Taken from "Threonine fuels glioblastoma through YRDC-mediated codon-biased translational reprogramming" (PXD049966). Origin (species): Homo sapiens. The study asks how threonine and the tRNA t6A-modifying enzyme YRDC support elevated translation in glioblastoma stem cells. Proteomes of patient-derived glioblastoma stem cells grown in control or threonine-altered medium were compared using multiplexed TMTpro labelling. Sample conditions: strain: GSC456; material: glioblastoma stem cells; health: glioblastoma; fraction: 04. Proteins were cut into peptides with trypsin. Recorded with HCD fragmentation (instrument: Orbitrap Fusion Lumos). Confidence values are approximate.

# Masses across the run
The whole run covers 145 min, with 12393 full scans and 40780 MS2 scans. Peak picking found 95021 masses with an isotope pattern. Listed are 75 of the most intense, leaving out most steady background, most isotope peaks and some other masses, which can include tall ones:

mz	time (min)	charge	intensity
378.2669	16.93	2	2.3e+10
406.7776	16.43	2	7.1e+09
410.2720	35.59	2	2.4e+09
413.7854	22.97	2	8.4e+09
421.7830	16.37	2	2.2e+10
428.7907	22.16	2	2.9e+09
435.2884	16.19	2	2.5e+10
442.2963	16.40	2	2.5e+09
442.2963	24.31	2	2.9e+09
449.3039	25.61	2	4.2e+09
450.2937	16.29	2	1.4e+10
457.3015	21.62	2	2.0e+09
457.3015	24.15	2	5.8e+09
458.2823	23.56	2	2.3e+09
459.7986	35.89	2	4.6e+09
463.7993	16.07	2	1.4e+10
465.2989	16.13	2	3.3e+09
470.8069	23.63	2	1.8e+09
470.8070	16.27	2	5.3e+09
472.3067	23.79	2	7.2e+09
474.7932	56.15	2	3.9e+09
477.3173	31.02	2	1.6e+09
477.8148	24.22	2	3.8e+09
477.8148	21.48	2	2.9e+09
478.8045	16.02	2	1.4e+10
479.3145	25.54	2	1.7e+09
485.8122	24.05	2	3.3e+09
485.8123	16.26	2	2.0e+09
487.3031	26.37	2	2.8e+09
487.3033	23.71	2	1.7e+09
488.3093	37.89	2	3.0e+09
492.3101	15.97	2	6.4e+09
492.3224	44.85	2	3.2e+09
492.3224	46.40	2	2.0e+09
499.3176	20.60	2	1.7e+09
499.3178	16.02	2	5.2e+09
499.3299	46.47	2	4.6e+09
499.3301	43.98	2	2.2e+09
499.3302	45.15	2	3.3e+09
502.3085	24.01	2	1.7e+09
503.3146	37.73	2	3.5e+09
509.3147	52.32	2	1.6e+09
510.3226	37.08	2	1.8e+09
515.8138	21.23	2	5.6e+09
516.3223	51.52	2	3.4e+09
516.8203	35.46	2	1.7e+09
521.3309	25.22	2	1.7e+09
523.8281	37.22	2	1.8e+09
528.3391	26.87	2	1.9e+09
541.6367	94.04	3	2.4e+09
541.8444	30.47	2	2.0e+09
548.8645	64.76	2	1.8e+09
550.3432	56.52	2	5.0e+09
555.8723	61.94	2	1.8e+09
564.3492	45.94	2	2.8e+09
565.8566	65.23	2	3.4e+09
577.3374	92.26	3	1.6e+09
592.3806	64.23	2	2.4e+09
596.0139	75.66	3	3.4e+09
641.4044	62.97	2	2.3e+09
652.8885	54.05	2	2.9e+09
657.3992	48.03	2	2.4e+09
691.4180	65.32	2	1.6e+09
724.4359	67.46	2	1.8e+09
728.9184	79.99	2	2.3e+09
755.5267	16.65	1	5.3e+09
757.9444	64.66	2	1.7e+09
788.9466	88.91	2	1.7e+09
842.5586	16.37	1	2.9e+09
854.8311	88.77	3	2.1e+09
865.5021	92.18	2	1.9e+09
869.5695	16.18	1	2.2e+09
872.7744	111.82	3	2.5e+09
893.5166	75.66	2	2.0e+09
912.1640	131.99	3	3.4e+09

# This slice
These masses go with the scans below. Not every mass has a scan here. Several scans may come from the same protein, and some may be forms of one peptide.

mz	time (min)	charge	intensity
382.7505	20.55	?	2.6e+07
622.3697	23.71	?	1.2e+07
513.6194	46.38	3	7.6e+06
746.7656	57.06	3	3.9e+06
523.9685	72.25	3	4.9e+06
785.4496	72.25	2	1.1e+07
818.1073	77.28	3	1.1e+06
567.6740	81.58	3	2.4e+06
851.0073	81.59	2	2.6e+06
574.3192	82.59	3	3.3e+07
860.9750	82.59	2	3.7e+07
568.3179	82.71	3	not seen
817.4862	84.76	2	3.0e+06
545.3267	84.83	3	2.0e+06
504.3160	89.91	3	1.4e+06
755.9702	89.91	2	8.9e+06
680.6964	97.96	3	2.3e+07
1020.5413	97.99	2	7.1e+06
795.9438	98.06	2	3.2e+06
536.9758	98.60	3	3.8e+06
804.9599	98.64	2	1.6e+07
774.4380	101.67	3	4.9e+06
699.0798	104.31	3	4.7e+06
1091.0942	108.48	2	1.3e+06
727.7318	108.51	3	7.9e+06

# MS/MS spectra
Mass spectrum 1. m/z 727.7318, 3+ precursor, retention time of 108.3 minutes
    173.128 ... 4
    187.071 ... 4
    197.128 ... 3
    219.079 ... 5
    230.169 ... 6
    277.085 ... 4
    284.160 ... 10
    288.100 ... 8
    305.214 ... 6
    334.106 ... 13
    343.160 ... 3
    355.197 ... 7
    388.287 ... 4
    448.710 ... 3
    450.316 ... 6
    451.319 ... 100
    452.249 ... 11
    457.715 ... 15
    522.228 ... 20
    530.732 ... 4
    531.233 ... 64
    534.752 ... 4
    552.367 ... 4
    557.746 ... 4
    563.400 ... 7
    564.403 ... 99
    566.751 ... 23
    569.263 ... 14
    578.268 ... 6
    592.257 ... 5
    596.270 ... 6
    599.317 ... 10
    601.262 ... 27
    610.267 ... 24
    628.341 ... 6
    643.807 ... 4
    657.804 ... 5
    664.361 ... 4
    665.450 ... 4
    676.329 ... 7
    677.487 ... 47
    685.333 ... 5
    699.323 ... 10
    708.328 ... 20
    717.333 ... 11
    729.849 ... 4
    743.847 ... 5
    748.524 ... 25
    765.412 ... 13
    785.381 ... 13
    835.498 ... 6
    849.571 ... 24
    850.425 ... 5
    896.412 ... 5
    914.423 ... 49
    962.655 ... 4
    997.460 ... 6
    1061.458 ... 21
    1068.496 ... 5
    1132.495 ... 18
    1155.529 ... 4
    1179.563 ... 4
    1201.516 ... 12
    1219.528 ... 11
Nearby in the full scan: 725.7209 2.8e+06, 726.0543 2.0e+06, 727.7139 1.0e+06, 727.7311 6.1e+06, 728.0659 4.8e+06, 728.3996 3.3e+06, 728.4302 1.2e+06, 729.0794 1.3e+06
Putative IDs:
* [TMTpro]-M[Oxidation]FEGEM[Oxidation]ASLTAILK[TMTpro] 0.99
Protein: Ketosamine-3-kinase (FN3KRP, Q9HA64)
Peak identities: internal-EG (187.071); internal-M[Oxidation]A (219.079); internal-EM[Oxidation] (277.085); cleaved tag (305.214); internal-GEM[Oxidation] (334.106); y1 (451.319); b1 (452.249); y2 (564.403); b2 (599.317); b3-CH4SO (664.361); y3 (677.487); y4 (748.524); b4 (785.381); y5 (849.571); b5-CH4SO (850.425); b5-H2O (896.412); b5 (914.423); y6 (962.655); b6-CH4SO (997.460); b6 (1061.458); b7-CH4SO (1068.496); b7 (1132.495); b8-CH4SO (1155.529); b8-H2O (1201.516); b8 (1219.528)

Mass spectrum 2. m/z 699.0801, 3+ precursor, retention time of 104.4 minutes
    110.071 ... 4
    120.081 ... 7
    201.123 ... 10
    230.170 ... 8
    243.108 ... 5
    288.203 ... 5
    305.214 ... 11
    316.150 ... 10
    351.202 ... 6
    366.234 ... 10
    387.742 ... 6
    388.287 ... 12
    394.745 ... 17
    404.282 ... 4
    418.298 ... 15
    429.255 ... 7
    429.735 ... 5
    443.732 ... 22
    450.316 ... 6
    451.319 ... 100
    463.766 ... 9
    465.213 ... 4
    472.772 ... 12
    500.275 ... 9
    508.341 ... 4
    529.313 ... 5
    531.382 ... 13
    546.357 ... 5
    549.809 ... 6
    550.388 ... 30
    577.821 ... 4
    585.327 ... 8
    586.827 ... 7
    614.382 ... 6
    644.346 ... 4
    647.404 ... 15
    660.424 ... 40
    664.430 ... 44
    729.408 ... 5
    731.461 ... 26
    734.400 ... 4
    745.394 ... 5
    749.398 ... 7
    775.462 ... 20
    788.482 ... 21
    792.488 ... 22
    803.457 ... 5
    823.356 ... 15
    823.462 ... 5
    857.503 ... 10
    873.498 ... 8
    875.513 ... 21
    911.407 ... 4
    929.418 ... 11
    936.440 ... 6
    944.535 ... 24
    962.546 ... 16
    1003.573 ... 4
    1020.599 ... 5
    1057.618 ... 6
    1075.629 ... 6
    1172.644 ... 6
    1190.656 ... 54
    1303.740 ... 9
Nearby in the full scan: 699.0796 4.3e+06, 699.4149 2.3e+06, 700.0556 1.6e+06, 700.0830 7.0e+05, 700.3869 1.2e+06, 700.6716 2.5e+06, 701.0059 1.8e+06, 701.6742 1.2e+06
Putative IDs:
* [TMTpro]-LLEAGSSLDIQNVK[TMTpro] 0.99
Protein: Palmitoyltransferase ZDHHC13 (ZDHHC13, Q8IUH4)
Peak identities: internal-SL (201.123); internal-QN (243.108); cleaved tag (305.214); internal-SLD (316.150); b1 (418.298); y1 (451.319); b2 (531.382); y2 (550.388); y3-NH3 (647.404); b3 (660.424); y3 (664.430); b4 (731.461); y4-NH3 (775.462); b5 (788.482); y4 (792.488); b6-H2O (857.503); b6 (875.513); b7-H2O (944.535); b7 (962.546); y6-NH3 (1003.573); y6 (1020.599); b8-H2O (1057.618); b8 (1075.629); b9-H2O (1172.644); b9 (1190.656); b10 (1303.740)

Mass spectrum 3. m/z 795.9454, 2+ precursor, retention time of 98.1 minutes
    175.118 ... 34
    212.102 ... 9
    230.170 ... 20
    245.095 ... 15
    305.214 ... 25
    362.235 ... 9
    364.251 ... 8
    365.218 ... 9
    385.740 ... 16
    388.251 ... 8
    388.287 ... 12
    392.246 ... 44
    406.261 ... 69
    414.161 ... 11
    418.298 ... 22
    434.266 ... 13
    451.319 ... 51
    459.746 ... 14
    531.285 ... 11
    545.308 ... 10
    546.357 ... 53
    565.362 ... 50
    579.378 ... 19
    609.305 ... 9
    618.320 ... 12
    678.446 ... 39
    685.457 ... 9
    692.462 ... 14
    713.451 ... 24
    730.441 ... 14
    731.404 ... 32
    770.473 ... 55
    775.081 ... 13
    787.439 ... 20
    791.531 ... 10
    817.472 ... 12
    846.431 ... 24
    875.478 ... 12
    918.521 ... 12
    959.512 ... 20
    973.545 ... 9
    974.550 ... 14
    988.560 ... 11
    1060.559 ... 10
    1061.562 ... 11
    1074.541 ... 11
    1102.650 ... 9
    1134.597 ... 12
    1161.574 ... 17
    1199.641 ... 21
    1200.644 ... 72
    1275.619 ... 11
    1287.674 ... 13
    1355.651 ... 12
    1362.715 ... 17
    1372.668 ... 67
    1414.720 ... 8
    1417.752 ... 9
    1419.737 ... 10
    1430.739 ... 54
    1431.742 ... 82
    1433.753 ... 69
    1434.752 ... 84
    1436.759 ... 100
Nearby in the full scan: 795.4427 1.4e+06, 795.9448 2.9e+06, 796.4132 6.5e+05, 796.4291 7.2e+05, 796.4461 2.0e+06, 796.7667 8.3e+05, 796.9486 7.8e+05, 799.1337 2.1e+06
Putative IDs:
* [TMTpro]-SPESVALIWER 0.90
Protein: Acetyl-coenzyme A synthetase 2-like, mitochondrial (ACSS1, Q9NUB1)
Peak identities: y1 (175.118); cleaved tag (305.214); a1 (364.251); b1 (392.246); y6 (787.439); b6 (875.478); y8 (973.545); b7 (988.560); y10 (1199.641)

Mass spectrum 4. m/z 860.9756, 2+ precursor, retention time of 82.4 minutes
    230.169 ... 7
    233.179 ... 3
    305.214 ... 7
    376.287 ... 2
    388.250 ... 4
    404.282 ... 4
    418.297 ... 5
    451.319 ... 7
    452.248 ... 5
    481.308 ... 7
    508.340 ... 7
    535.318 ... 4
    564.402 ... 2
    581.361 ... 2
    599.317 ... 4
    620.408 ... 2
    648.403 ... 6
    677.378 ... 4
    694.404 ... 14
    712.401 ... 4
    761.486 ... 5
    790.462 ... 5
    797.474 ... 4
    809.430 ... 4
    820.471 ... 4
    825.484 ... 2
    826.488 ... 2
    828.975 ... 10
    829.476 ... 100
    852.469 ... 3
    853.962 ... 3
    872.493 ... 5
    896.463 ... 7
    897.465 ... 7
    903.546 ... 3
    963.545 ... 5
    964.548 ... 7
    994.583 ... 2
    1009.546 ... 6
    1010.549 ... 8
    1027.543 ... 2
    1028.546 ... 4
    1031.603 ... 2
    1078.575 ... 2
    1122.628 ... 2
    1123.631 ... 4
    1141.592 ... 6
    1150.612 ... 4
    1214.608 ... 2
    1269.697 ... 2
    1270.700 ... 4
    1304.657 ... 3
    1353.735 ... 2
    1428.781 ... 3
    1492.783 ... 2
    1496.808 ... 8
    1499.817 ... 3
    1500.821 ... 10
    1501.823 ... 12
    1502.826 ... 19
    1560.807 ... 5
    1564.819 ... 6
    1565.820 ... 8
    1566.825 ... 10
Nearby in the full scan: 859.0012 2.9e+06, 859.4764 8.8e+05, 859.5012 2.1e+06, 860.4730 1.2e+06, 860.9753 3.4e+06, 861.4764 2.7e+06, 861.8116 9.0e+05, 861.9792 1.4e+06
Putative IDs:
* [TMTpro]-M[Oxidation]FILSDGEGK[TMTpro] 0.99
Protein: Replication protein A 14 kDa subunit (RPA3, P35244)
Peak identities: cleaved tag (305.214); y1 (451.319); b1 (452.248); y2 (508.340); b2-CH4SO (535.318); b2 (599.317); b3-CH4SO (648.403); y4-NH3 (677.378); y4 (694.404); b3 (712.401); b4-CH4SO (761.486); y5 (809.430); b4 (825.484); prec-CH4SO²⁺ (828.975); y6 (896.463); y6 13C (897.465); b6-CH4SO (963.545); y7 (1009.546); b6 (1027.543); y8 (1122.628); y9 (1269.697)

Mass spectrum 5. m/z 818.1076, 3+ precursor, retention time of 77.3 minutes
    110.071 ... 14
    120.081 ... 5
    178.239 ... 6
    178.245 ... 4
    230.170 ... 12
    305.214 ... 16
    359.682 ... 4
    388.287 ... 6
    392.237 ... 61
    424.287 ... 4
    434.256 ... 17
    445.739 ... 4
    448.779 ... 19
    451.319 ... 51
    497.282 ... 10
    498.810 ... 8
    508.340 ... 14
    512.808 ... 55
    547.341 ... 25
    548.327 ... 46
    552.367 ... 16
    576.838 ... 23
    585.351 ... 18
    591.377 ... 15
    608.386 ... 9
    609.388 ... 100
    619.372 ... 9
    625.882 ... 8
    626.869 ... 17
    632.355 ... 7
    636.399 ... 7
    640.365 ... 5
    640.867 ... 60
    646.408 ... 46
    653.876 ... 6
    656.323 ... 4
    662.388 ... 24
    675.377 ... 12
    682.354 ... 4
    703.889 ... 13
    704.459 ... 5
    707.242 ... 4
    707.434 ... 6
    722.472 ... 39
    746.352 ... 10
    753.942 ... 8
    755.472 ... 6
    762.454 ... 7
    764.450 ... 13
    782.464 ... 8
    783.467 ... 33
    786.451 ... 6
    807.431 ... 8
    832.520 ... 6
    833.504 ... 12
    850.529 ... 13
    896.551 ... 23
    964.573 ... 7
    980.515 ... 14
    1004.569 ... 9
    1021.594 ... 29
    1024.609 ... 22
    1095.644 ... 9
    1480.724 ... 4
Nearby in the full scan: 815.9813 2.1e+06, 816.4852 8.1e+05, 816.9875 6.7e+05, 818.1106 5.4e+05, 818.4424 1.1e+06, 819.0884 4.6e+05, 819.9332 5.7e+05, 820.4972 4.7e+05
Putative IDs:
* [TMTpro]-EIVHIQAGQC[Trioxidation]GNQIGTK[TMTpro] 0.90
Protein: Tubulin beta-6 chain (TUBB6, Q9BUF5)
Peak identities: imm(H) (110.071); cleaved tag (305.214); b4²⁺ (392.237); b1 (434.256); b5²⁺ (448.779); y1 (451.319); b6²⁺ (512.808); b2 (547.341); b7²⁺ (548.327); y2 (552.367); b8²⁺ (576.838); y3-H2O (591.377); y3 (609.388); b9-NH3²⁺ (632.355); b9²⁺ (640.867); b3 (646.408); y4-H2O (704.459); y4 (722.472); a4 (755.472); b4 (783.467); y5-H2O (832.520); y5-NH3 (833.504); y5 (850.529); b5 (896.551); y6 (964.573); y7-NH3 (1004.569); y7 (1021.594); b6 (1024.609); b7 (1095.644)

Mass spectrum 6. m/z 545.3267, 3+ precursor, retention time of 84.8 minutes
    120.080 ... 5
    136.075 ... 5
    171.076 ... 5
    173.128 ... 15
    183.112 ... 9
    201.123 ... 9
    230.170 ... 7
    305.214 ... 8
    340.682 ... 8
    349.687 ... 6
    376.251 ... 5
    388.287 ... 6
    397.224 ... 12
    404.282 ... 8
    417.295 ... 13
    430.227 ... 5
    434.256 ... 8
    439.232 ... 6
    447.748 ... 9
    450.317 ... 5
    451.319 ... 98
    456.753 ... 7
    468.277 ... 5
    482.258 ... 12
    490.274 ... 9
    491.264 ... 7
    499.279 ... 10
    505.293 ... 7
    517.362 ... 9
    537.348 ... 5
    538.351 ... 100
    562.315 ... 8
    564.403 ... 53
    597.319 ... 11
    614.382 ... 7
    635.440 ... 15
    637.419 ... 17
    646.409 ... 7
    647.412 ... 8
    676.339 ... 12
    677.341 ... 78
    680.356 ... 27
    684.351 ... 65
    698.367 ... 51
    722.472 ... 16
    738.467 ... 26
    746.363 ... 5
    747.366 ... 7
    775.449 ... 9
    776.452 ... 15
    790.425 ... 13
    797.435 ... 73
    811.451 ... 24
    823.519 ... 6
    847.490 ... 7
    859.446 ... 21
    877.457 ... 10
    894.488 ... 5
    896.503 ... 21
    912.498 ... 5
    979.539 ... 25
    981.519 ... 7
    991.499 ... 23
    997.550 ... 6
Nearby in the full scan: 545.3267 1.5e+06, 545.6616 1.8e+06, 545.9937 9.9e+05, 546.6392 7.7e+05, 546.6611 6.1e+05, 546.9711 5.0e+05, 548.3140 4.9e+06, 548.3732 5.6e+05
Putative IDs:
* [TMTpro]-EYTLTSALK[TMTpro] 0.99
Protein: Nuclear protein AMMECR1 (AMMECR1, Q9Y4X0) (or a close relative)
Peak identities: imm(Y) (136.075); cleaved tag (305.214); b1 (434.256); y1 (451.319); y2 (564.403); b2 (597.319); y3 (635.440); b3-H2O (680.356); b3 (698.367); y4 (722.472); b4 (811.451); y5 (823.519); b5-H2O (894.488); b5 (912.498); b6-H2O (981.519)

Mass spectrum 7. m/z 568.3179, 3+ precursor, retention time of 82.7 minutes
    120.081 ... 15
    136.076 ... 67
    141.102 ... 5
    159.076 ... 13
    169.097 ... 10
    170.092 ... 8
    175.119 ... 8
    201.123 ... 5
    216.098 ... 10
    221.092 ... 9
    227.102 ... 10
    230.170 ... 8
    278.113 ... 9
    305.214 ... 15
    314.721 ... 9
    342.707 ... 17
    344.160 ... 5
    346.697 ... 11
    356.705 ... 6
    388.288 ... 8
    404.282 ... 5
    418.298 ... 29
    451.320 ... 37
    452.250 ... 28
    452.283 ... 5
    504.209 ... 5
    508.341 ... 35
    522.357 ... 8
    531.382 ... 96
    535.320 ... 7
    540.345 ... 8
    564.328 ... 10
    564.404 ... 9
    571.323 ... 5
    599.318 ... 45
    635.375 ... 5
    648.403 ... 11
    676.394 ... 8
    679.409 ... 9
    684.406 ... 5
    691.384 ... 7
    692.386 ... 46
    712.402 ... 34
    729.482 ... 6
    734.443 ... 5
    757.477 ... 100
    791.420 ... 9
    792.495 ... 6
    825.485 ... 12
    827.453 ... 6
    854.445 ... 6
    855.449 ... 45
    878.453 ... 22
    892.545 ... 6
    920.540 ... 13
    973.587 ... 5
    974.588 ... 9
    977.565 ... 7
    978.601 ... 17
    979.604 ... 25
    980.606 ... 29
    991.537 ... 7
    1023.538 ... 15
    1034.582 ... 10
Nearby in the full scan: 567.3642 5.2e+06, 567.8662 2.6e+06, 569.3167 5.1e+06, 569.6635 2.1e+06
Compared with scan 4, the neutral mass is about 18.00 Da lighter. Shared peaks include scan 4's b1, b2, b3, b4, y1 and y2. Moved by the same mass: that scan's y4 to 676.394, y5 to 791.420, y6 to 878.453, y7 to 991.537.
Putative IDs:
* [TMTpro]-M[Oxidation]FILSDGE[Dehydrated]GK[TMTpro] 0.70
* [TMTpro]-M[Oxidation]FILSD[Dehydrated]GEGK[TMTpro] 0.15
* something else 0.15
Protein: Replication protein A 14 kDa subunit (RPA3, P35244)
Peak identities, taking the likeliest candidate: imm(F) (120.081); cleaved tag (305.214); y1 (451.320); b1 (452.250); y2 (508.341); b2-CH4SO (535.320); a2 (571.323); b2 (599.318); b3-CH4SO (648.403); y4 (676.394); a3 (684.406); b3 (712.402); y5 (791.420); b4 (825.485); y6 (878.453); y7 (991.537)

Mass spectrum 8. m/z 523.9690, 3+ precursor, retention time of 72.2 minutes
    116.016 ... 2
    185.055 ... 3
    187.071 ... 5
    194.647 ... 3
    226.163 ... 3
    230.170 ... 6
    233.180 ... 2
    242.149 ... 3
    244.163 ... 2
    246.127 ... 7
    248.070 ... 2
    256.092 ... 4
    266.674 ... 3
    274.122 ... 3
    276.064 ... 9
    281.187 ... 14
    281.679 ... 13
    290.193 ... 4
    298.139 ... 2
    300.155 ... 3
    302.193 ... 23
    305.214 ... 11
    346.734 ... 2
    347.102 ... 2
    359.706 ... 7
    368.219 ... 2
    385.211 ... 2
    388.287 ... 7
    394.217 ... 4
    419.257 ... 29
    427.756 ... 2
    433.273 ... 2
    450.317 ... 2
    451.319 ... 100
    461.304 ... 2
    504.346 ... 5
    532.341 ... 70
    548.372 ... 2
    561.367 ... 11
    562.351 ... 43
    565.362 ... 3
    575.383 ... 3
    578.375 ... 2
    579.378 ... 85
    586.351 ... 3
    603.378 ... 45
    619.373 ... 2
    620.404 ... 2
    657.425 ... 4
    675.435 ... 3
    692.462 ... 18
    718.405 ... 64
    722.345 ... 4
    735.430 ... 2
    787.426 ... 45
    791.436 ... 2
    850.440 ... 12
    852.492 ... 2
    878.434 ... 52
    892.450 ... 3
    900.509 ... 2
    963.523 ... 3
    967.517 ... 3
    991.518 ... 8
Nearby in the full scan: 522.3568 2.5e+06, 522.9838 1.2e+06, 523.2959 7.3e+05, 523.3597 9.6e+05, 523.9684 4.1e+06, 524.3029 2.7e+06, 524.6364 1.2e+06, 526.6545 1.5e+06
Putative IDs:
* [TMTpro]-NLADC[Carbamidomethyl]LQK[TMTpro] 0.99
Protein: Large ribosomal subunit protein mL62 (MRPL58, Q14197)
Peak identities: internal-AD (187.071); y1²⁺ (226.163); internal-LQ (242.149); internal-C[Carbamidomethyl]L-CO (246.127); internal-DC[Carbamidomethyl]-CO (248.070); internal-C[Carbamidomethyl]L (274.122); internal-DC[Carbamidomethyl] (276.064); y2-NH3²⁺ (281.679); y2²⁺ (290.193); internal-LAD (300.155); cleaved tag (305.214); y3²⁺ (346.734); internal-ADC[Carbamidomethyl] (347.102); b1 (419.257); y1 (451.319); a2 (504.346); b2 (532.341); y2-H2O (561.367); y2-NH3 (562.351); a3 (575.383); y2 (579.378); b3-NH3 (586.351); b3 (603.378); y3-NH3 (675.435); y3 (692.462); b4 (718.405); a5 (850.440); y4 (852.492); b5 (878.434); a6 (963.523); y5 (967.517); b6 (991.518)

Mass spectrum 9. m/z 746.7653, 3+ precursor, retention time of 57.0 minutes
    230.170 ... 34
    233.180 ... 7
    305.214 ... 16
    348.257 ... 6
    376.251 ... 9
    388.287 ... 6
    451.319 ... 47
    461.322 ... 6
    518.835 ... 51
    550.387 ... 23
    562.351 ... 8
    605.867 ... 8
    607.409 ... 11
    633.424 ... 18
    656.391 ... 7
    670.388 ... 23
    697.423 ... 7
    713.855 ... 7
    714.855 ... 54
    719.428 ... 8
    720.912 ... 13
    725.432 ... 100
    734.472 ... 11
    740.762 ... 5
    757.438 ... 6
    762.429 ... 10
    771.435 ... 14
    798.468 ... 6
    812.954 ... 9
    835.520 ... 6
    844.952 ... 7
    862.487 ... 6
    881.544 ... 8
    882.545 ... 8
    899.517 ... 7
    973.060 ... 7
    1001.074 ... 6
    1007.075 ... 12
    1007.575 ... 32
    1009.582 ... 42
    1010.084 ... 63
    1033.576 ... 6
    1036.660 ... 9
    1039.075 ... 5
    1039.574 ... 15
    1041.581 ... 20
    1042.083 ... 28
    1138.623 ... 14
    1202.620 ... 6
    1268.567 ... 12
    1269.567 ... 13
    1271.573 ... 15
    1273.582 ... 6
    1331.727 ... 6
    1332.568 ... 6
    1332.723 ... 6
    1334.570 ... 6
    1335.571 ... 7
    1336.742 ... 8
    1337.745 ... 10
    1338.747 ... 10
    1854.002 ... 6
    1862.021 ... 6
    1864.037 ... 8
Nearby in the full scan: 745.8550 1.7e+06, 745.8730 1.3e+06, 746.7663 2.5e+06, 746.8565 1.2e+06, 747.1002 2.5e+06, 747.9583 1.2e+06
Putative IDs:
* [TMTpro]-AK[TMTpro]LDSSETTM[Oxidation]VK[TMTpro] 0.99
Protein: SUMO-activating enzyme subunit 1 (SAE1, Q9UBE0)
Peak identities: cleaved tag (305.214); a1 (348.257); b1 (376.251); y1 (451.319); b3²⁺ (461.322); b4²⁺ (518.835); y2 (550.387); b5²⁺ (562.351); b6²⁺ (605.867); y3-CH4SO (633.424); b7²⁺ (670.388); y3 (697.423); b8²⁺ (720.912); prec-CH4SO³⁺ (725.432); y4-CH4SO (734.472); prec-H2O³⁺ (740.762); b9-H2O²⁺ (762.429); b9²⁺ (771.435); y4 (798.468); y5-CH4SO (835.520); b10²⁺ (844.952); y5 (899.517); b4 (1036.660); y8-CH4SO (1138.623); y8 (1202.620)

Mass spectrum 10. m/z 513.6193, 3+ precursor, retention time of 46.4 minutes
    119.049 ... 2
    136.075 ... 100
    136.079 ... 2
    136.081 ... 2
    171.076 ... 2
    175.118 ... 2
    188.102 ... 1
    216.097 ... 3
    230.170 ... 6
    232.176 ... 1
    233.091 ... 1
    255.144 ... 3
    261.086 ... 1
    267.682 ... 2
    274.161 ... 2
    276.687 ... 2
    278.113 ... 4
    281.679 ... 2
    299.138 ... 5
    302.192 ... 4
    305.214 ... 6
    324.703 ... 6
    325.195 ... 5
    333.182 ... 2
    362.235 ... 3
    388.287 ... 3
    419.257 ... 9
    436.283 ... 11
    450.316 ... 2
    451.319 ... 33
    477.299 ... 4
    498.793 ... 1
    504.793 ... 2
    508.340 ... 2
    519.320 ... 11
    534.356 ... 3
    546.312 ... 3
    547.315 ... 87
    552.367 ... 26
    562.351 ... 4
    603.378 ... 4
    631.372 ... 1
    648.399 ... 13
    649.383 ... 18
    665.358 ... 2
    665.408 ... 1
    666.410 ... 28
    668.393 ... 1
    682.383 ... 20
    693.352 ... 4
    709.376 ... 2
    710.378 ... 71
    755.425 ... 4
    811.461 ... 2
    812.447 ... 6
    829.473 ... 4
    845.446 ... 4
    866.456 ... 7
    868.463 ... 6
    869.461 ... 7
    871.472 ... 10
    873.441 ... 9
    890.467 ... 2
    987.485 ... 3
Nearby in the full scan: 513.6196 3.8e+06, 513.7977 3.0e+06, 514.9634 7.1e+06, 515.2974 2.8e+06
Putative IDs:
* [TMTpro]-GGQYYNTK[TMTpro] 0.99
Protein: G-patch domain and KOW motifs-containing protein (GPKOW, Q92917)
Peak identities: imm(Y) (136.075); internal-NT-CO (188.102); internal-NT (216.097); y2-H2O²⁺ (267.682); y2²⁺ (276.687); internal-YN (278.113); cleaved tag (305.214); y3-H2O²⁺ (324.703); y3-NH3²⁺ (325.195); b1 (362.235); b2 (419.257); y1 (451.319); a3 (519.320); y2-H2O (534.356); b3 (547.315); y2 (552.367); y3-H2O (648.399); y3-NH3 (649.383); y3 (666.410); a4 (682.383); b4-NH3 (693.352); b4 (710.378); y4-H2O (811.461); y4-NH3 (812.447); y4 (829.473); a5 (845.446); b5 (873.441); b6 (987.485)

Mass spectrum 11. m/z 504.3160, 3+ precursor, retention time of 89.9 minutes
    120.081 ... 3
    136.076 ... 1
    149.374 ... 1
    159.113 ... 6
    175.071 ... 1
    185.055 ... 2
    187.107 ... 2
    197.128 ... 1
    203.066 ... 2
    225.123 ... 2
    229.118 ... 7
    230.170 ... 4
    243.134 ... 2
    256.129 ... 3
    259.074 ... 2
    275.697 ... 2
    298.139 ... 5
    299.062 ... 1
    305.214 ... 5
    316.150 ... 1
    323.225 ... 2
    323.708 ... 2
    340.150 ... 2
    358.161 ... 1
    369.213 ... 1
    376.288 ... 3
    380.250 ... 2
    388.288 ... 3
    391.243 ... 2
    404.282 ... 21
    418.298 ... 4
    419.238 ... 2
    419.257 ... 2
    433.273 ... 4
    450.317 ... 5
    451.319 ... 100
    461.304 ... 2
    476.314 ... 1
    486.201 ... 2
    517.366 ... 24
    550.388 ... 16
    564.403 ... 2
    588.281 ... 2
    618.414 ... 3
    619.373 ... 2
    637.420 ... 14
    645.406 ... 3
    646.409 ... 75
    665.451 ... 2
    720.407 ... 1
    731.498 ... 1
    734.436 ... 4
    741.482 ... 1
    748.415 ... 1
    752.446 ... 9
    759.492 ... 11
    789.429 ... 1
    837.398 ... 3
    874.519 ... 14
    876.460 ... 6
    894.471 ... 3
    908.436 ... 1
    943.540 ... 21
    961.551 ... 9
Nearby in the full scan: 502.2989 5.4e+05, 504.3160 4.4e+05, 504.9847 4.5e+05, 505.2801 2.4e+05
Putative IDs:
* [TMTpro]-VLELDSVK[TMTpro] 0.99
Protein: Serine/threonine-protein phosphatase 2A 65 kDa regulatory subunit A beta isoform (PPP2R1B, P30154)
Peak identities: internal-SV-CO (159.113); internal-DS-CO (175.071); internal-DS-H2O (185.055); internal-SV (187.107); internal-DS (203.066); internal-LE-H2O (225.123); internal-LD (229.118); internal-LE (243.134); y2²⁺ (275.697); internal-LDS-H2O (298.139); cleaved tag (305.214); internal-LDS (316.150); internal-ELD-H2O (340.150); internal-ELD (358.161); a1 (376.288); b1 (404.282); y5²⁺ (433.273); y1 (451.319); b2 (517.366); y2 (550.388); a3 (618.414); y3 (637.420); b3 (646.409); a4 (731.498); y4-H2O (734.436); b4-H2O (741.482); y4 (752.446); b4 (759.492); b5 (874.519); b6-H2O (943.540); b6 (961.551)

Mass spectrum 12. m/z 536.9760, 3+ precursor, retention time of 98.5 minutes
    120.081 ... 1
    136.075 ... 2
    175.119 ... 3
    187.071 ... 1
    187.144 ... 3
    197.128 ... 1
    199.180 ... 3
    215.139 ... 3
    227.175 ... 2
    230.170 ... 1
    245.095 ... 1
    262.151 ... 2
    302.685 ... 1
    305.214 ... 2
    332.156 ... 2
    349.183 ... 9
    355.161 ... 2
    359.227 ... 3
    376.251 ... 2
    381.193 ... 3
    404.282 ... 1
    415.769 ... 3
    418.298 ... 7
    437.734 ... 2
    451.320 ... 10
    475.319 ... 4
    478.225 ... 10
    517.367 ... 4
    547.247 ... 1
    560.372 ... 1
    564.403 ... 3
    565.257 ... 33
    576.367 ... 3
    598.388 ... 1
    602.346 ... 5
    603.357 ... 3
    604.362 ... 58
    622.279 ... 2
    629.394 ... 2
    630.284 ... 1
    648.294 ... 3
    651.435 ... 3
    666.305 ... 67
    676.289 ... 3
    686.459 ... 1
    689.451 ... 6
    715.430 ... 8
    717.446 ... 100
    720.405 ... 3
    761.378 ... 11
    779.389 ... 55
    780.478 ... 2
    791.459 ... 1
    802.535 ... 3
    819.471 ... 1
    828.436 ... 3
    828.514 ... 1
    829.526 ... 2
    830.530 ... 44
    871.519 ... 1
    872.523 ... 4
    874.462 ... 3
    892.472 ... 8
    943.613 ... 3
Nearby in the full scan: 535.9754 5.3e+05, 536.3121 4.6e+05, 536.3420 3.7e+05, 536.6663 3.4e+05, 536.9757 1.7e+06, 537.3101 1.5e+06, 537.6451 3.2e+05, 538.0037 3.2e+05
Putative IDs:
* [TMTpro]-LGELILTSESSR 0.99
Protein: Large ribosomal subunit protein mL62 (MRPL58, Q14197)
Peak identities: y1 (175.119); internal-GE (187.071); internal-LT-CO (187.144); internal-LT-H2O (197.128); internal-LI-CO (199.180); internal-LT (215.139); internal-LI (227.175); y2 (262.151); cleaved tag (305.214); y3-NH3 (332.156); y3 (349.183); y7-H2O²⁺ (381.193); b1 (418.298); y8-H2O²⁺ (437.734); b2 (475.319); y4 (478.225); y5-H2O (547.247); y5 (565.257); a3 (576.367); b3 (604.362); y6-H2O (648.294); y6 (666.305); a4 (689.451); b4 (717.446); y7-H2O (761.378); y7 (779.389); a5 (802.535); b5 (830.530); y8-H2O (874.462); y8 (892.472); b6 (943.613)

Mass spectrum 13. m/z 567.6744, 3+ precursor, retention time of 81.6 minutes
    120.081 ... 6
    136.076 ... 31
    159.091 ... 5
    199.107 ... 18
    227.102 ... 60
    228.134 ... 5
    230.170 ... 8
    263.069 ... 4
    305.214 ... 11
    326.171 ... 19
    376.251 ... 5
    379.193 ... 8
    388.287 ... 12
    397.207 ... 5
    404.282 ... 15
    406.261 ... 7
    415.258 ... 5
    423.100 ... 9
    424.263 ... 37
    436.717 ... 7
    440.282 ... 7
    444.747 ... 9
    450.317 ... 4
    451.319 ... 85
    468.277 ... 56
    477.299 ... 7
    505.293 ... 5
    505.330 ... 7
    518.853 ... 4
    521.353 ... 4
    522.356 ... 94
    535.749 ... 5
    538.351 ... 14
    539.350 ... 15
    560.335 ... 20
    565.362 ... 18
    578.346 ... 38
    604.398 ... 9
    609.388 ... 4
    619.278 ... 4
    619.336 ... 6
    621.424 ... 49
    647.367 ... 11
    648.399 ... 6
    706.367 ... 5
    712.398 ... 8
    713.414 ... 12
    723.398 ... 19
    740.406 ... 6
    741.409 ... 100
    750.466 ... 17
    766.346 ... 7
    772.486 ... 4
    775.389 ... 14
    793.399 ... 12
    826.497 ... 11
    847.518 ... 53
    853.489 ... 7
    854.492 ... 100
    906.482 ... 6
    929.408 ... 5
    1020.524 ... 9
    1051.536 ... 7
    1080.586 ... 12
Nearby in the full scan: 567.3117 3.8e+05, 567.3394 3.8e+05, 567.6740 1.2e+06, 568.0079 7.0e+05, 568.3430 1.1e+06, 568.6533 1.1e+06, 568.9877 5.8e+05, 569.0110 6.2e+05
Putative IDs:
* [TMTpro]-TATYLPEVAK[TMTpro] 0.99
Protein: Nuclear protein AMMECR1 (AMMECR1, Q9Y4X0) (or a close relative)
Peak identities: imm(Y) (136.076); internal-PE-CO (199.107); internal-PE (227.102); cleaved tag (305.214); internal-PEV (326.171); internal-PEVA (397.207); b1 (406.261); y5-H2O²⁺ (415.258); y5²⁺ (424.263); y1 (451.319); b2 (477.299); y2-NH3 (505.330); y2 (522.356); b3-H2O (560.335); b3 (578.346); y3-NH3 (604.398); y3 (621.424); a4 (713.414); b4-H2O (723.398); b4 (741.409); y4 (750.466); a5 (826.497); y5 (847.518); b5 (854.492); b7 (1080.586)

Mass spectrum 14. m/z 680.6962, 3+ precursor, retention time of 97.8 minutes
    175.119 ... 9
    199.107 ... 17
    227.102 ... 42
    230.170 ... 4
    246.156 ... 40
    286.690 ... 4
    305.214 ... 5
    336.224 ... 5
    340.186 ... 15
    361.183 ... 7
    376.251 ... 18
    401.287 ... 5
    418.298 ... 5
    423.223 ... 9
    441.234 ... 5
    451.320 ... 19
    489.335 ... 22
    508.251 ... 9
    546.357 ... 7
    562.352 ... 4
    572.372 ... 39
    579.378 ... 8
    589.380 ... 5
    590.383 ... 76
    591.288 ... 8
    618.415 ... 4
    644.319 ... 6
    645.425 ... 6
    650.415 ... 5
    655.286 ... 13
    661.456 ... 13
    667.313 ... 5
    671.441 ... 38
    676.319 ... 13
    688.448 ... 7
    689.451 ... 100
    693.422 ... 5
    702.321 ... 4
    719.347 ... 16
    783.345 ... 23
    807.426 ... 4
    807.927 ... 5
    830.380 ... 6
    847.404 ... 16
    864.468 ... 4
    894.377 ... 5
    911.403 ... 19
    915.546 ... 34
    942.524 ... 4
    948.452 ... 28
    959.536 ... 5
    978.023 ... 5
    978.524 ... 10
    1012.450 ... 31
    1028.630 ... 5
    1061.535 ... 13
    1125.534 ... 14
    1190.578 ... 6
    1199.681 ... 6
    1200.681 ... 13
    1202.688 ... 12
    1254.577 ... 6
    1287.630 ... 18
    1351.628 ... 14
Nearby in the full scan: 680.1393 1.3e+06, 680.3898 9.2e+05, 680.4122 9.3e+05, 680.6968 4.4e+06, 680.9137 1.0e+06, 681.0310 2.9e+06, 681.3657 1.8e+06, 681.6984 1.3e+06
Putative IDs:
* [TMTpro]-ALTVPELTQQM[Oxidation]FDAR 0.99
Protein: Tubulin beta-6 chain (TUBB6, Q9BUF5)
Peak identities: y1 (175.119); internal-PE-CO (199.107); internal-PE (227.102); y2 (246.156); cleaved tag (305.214); internal-PEL (340.186); y3 (361.183); b1 (376.251); internal-PELT (441.234); b2 (489.335); y4 (508.251); b3-H2O (572.372); b3 (590.383); y5-CH4SO (591.288); y11-CH4SO²⁺ (644.319); y5 (655.286); a4 (661.456); y11-H2O²⁺ (667.313); b4-H2O (671.441); y11²⁺ (676.319); b4 (689.451); y6-CH4SO (719.347); y6 (783.345); y7-CH4SO (847.404); y7-NH3 (894.377); y7 (911.403); b6 (915.546); y8-CH4SO (948.452); y8 (1012.450); b7 (1028.630); y9-CH4SO (1061.535); y9 (1125.534); y10-CH4SO (1190.578); y10 (1254.577); y11-CH4SO (1287.630); y11 (1351.628)

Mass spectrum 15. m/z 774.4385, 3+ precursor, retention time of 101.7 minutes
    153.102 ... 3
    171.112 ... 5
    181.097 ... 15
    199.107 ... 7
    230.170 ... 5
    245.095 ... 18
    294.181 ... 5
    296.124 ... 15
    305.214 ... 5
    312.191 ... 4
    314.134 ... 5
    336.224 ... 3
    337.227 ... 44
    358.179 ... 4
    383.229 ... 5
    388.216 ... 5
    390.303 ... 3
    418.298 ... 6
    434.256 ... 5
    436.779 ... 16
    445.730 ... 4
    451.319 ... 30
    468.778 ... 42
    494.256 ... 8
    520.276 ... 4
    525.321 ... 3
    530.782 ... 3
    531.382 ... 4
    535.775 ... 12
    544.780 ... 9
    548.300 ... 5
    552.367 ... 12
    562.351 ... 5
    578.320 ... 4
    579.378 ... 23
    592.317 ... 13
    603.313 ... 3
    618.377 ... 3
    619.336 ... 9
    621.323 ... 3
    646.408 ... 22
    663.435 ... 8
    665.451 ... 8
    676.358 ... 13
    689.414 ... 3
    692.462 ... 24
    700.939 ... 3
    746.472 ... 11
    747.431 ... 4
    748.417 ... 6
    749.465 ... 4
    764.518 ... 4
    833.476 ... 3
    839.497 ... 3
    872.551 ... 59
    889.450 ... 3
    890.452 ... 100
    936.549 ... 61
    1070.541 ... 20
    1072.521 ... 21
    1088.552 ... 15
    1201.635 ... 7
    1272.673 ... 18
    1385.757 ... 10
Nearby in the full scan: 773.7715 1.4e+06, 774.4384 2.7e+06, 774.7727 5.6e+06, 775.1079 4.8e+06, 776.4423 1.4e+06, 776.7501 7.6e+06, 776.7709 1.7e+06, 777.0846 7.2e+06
Putative IDs:
* [TMTpro]-ENAGVDPTLAIPM[Oxidation]IQK[TMTpro] 0.99
Protein: G-patch domain and KOW motifs-containing protein (GPKOW, Q92917)
Peak identities: internal-PT-CO (171.112); internal-PT-H2O (181.097); internal-PT (199.107); internal-PM[Oxidation] (245.095); internal-PTL-H2O (294.181); internal-DPT-H2O (296.124); cleaved tag (305.214); internal-PTL (312.191); internal-DPT (314.134); internal-IPM[Oxidation] (358.179); internal-PTLA (383.229); b1 (434.256); y5-CH4SO²⁺ (436.779); y1 (451.319); y5²⁺ (468.778); y6²⁺ (525.321); b2 (548.300); y2-NH3 (562.351); y2 (579.378); b3 (619.336); b4 (676.358); y3 (692.462); y4 (839.497); y5-CH4SO (872.551); b6 (890.452); y5 (936.549); b8-H2O (1070.541); b8 (1088.552); b9 (1201.635); b10 (1272.673); b11 (1385.757)

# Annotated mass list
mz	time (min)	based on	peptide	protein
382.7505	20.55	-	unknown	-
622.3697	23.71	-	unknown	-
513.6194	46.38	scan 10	[TMTpro]-GGQYYNTK[TMTpro]	GPKOW
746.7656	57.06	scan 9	[TMTpro]-AK[TMTpro]LDSSETTM[Oxidation]VK[TMTpro]	SAE1
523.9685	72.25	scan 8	[TMTpro]-NLADC[Carbamidomethyl]LQK[TMTpro]	MRPL58
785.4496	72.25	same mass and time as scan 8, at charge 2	[TMTpro]-NLADC[Carbamidomethyl]LQK[TMTpro]	MRPL58
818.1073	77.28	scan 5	[TMTpro]-EIVHIQAGQC[Trioxidation]GNQIGTK[TMTpro]	TUBB6
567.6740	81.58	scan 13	[TMTpro]-TATYLPEVAK[TMTpro]	AMMECR1 (or a close relative)
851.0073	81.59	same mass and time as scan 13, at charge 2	[TMTpro]-TATYLPEVAK[TMTpro]	AMMECR1 (or a close relative)
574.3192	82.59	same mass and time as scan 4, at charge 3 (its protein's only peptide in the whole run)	[TMTpro]-M[Oxidation]FILSDGEGK[TMTpro]	RPA3 (rests on one peptide)
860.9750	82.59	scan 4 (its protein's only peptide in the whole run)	[TMTpro]-M[Oxidation]FILSDGEGK[TMTpro]	RPA3 (rests on one peptide)
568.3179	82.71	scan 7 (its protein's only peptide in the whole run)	[TMTpro]-M[Oxidation]FILSDGE[Dehydrated]GK[TMTpro] (site uncertain)	RPA3 (rests on one peptide)
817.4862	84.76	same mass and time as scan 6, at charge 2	[TMTpro]-EYTLTSALK[TMTpro]	AMMECR1 (or a close relative)
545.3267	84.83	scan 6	[TMTpro]-EYTLTSALK[TMTpro]	AMMECR1 (or a close relative)
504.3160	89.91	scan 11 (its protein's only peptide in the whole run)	[TMTpro]-VLELDSVK[TMTpro]	PPP2R1B (rests on one peptide)
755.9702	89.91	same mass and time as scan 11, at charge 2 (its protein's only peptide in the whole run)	[TMTpro]-VLELDSVK[TMTpro]	PPP2R1B (rests on one peptide)
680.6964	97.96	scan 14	[TMTpro]-ALTVPELTQQM[Oxidation]FDAR	TUBB6
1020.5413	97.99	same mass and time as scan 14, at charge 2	[TMTpro]-ALTVPELTQQM[Oxidation]FDAR	TUBB6
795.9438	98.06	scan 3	[TMTpro]-SPESVALIWER	ACSS1
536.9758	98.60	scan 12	[TMTpro]-LGELILTSESSR	MRPL58
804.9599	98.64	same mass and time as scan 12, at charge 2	[TMTpro]-LGELILTSESSR	MRPL58
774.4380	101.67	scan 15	[TMTpro]-ENAGVDPTLAIPM[Oxidation]IQK[TMTpro]	GPKOW
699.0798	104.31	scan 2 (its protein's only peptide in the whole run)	[TMTpro]-LLEAGSSLDIQNVK[TMTpro]	ZDHHC13 (rests on one peptide)
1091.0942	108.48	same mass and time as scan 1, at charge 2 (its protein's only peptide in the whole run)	[TMTpro]-M[Oxidation]FEGEM[Oxidation]ASLTAILK[TMTpro]	FN3KRP (rests on one peptide)
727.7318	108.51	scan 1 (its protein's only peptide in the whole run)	[TMTpro]-M[Oxidation]FEGEM[Oxidation]ASLTAILK[TMTpro]	FN3KRP (rests on one peptide)

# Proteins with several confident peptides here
- Scans 5 and 14: 2 peptides of Tubulin beta-6 chain (TUBB6, Q9BUF5). These scans cover residues 3-19 and 283-297 of its 446 residues.
- Scans 6 and 13: 2 peptides of Nuclear protein AMMECR1 (AMMECR1, Q9Y4X0). These scans cover residues 190-198 and 252-261 of its 333 residues. Each could also come from a close relative.
- Scans 8 and 12: 2 peptides of Large ribosomal subunit protein mL62 (MRPL58, Q14197). These scans cover residues 130-141 and 146-153 of its 206 residues.
- Scans 10 and 15: 2 peptides of G-patch domain and KOW motifs-containing protein (GPKOW, Q92917). These scans cover residues 120-135 and 373-380 of its 476 residues.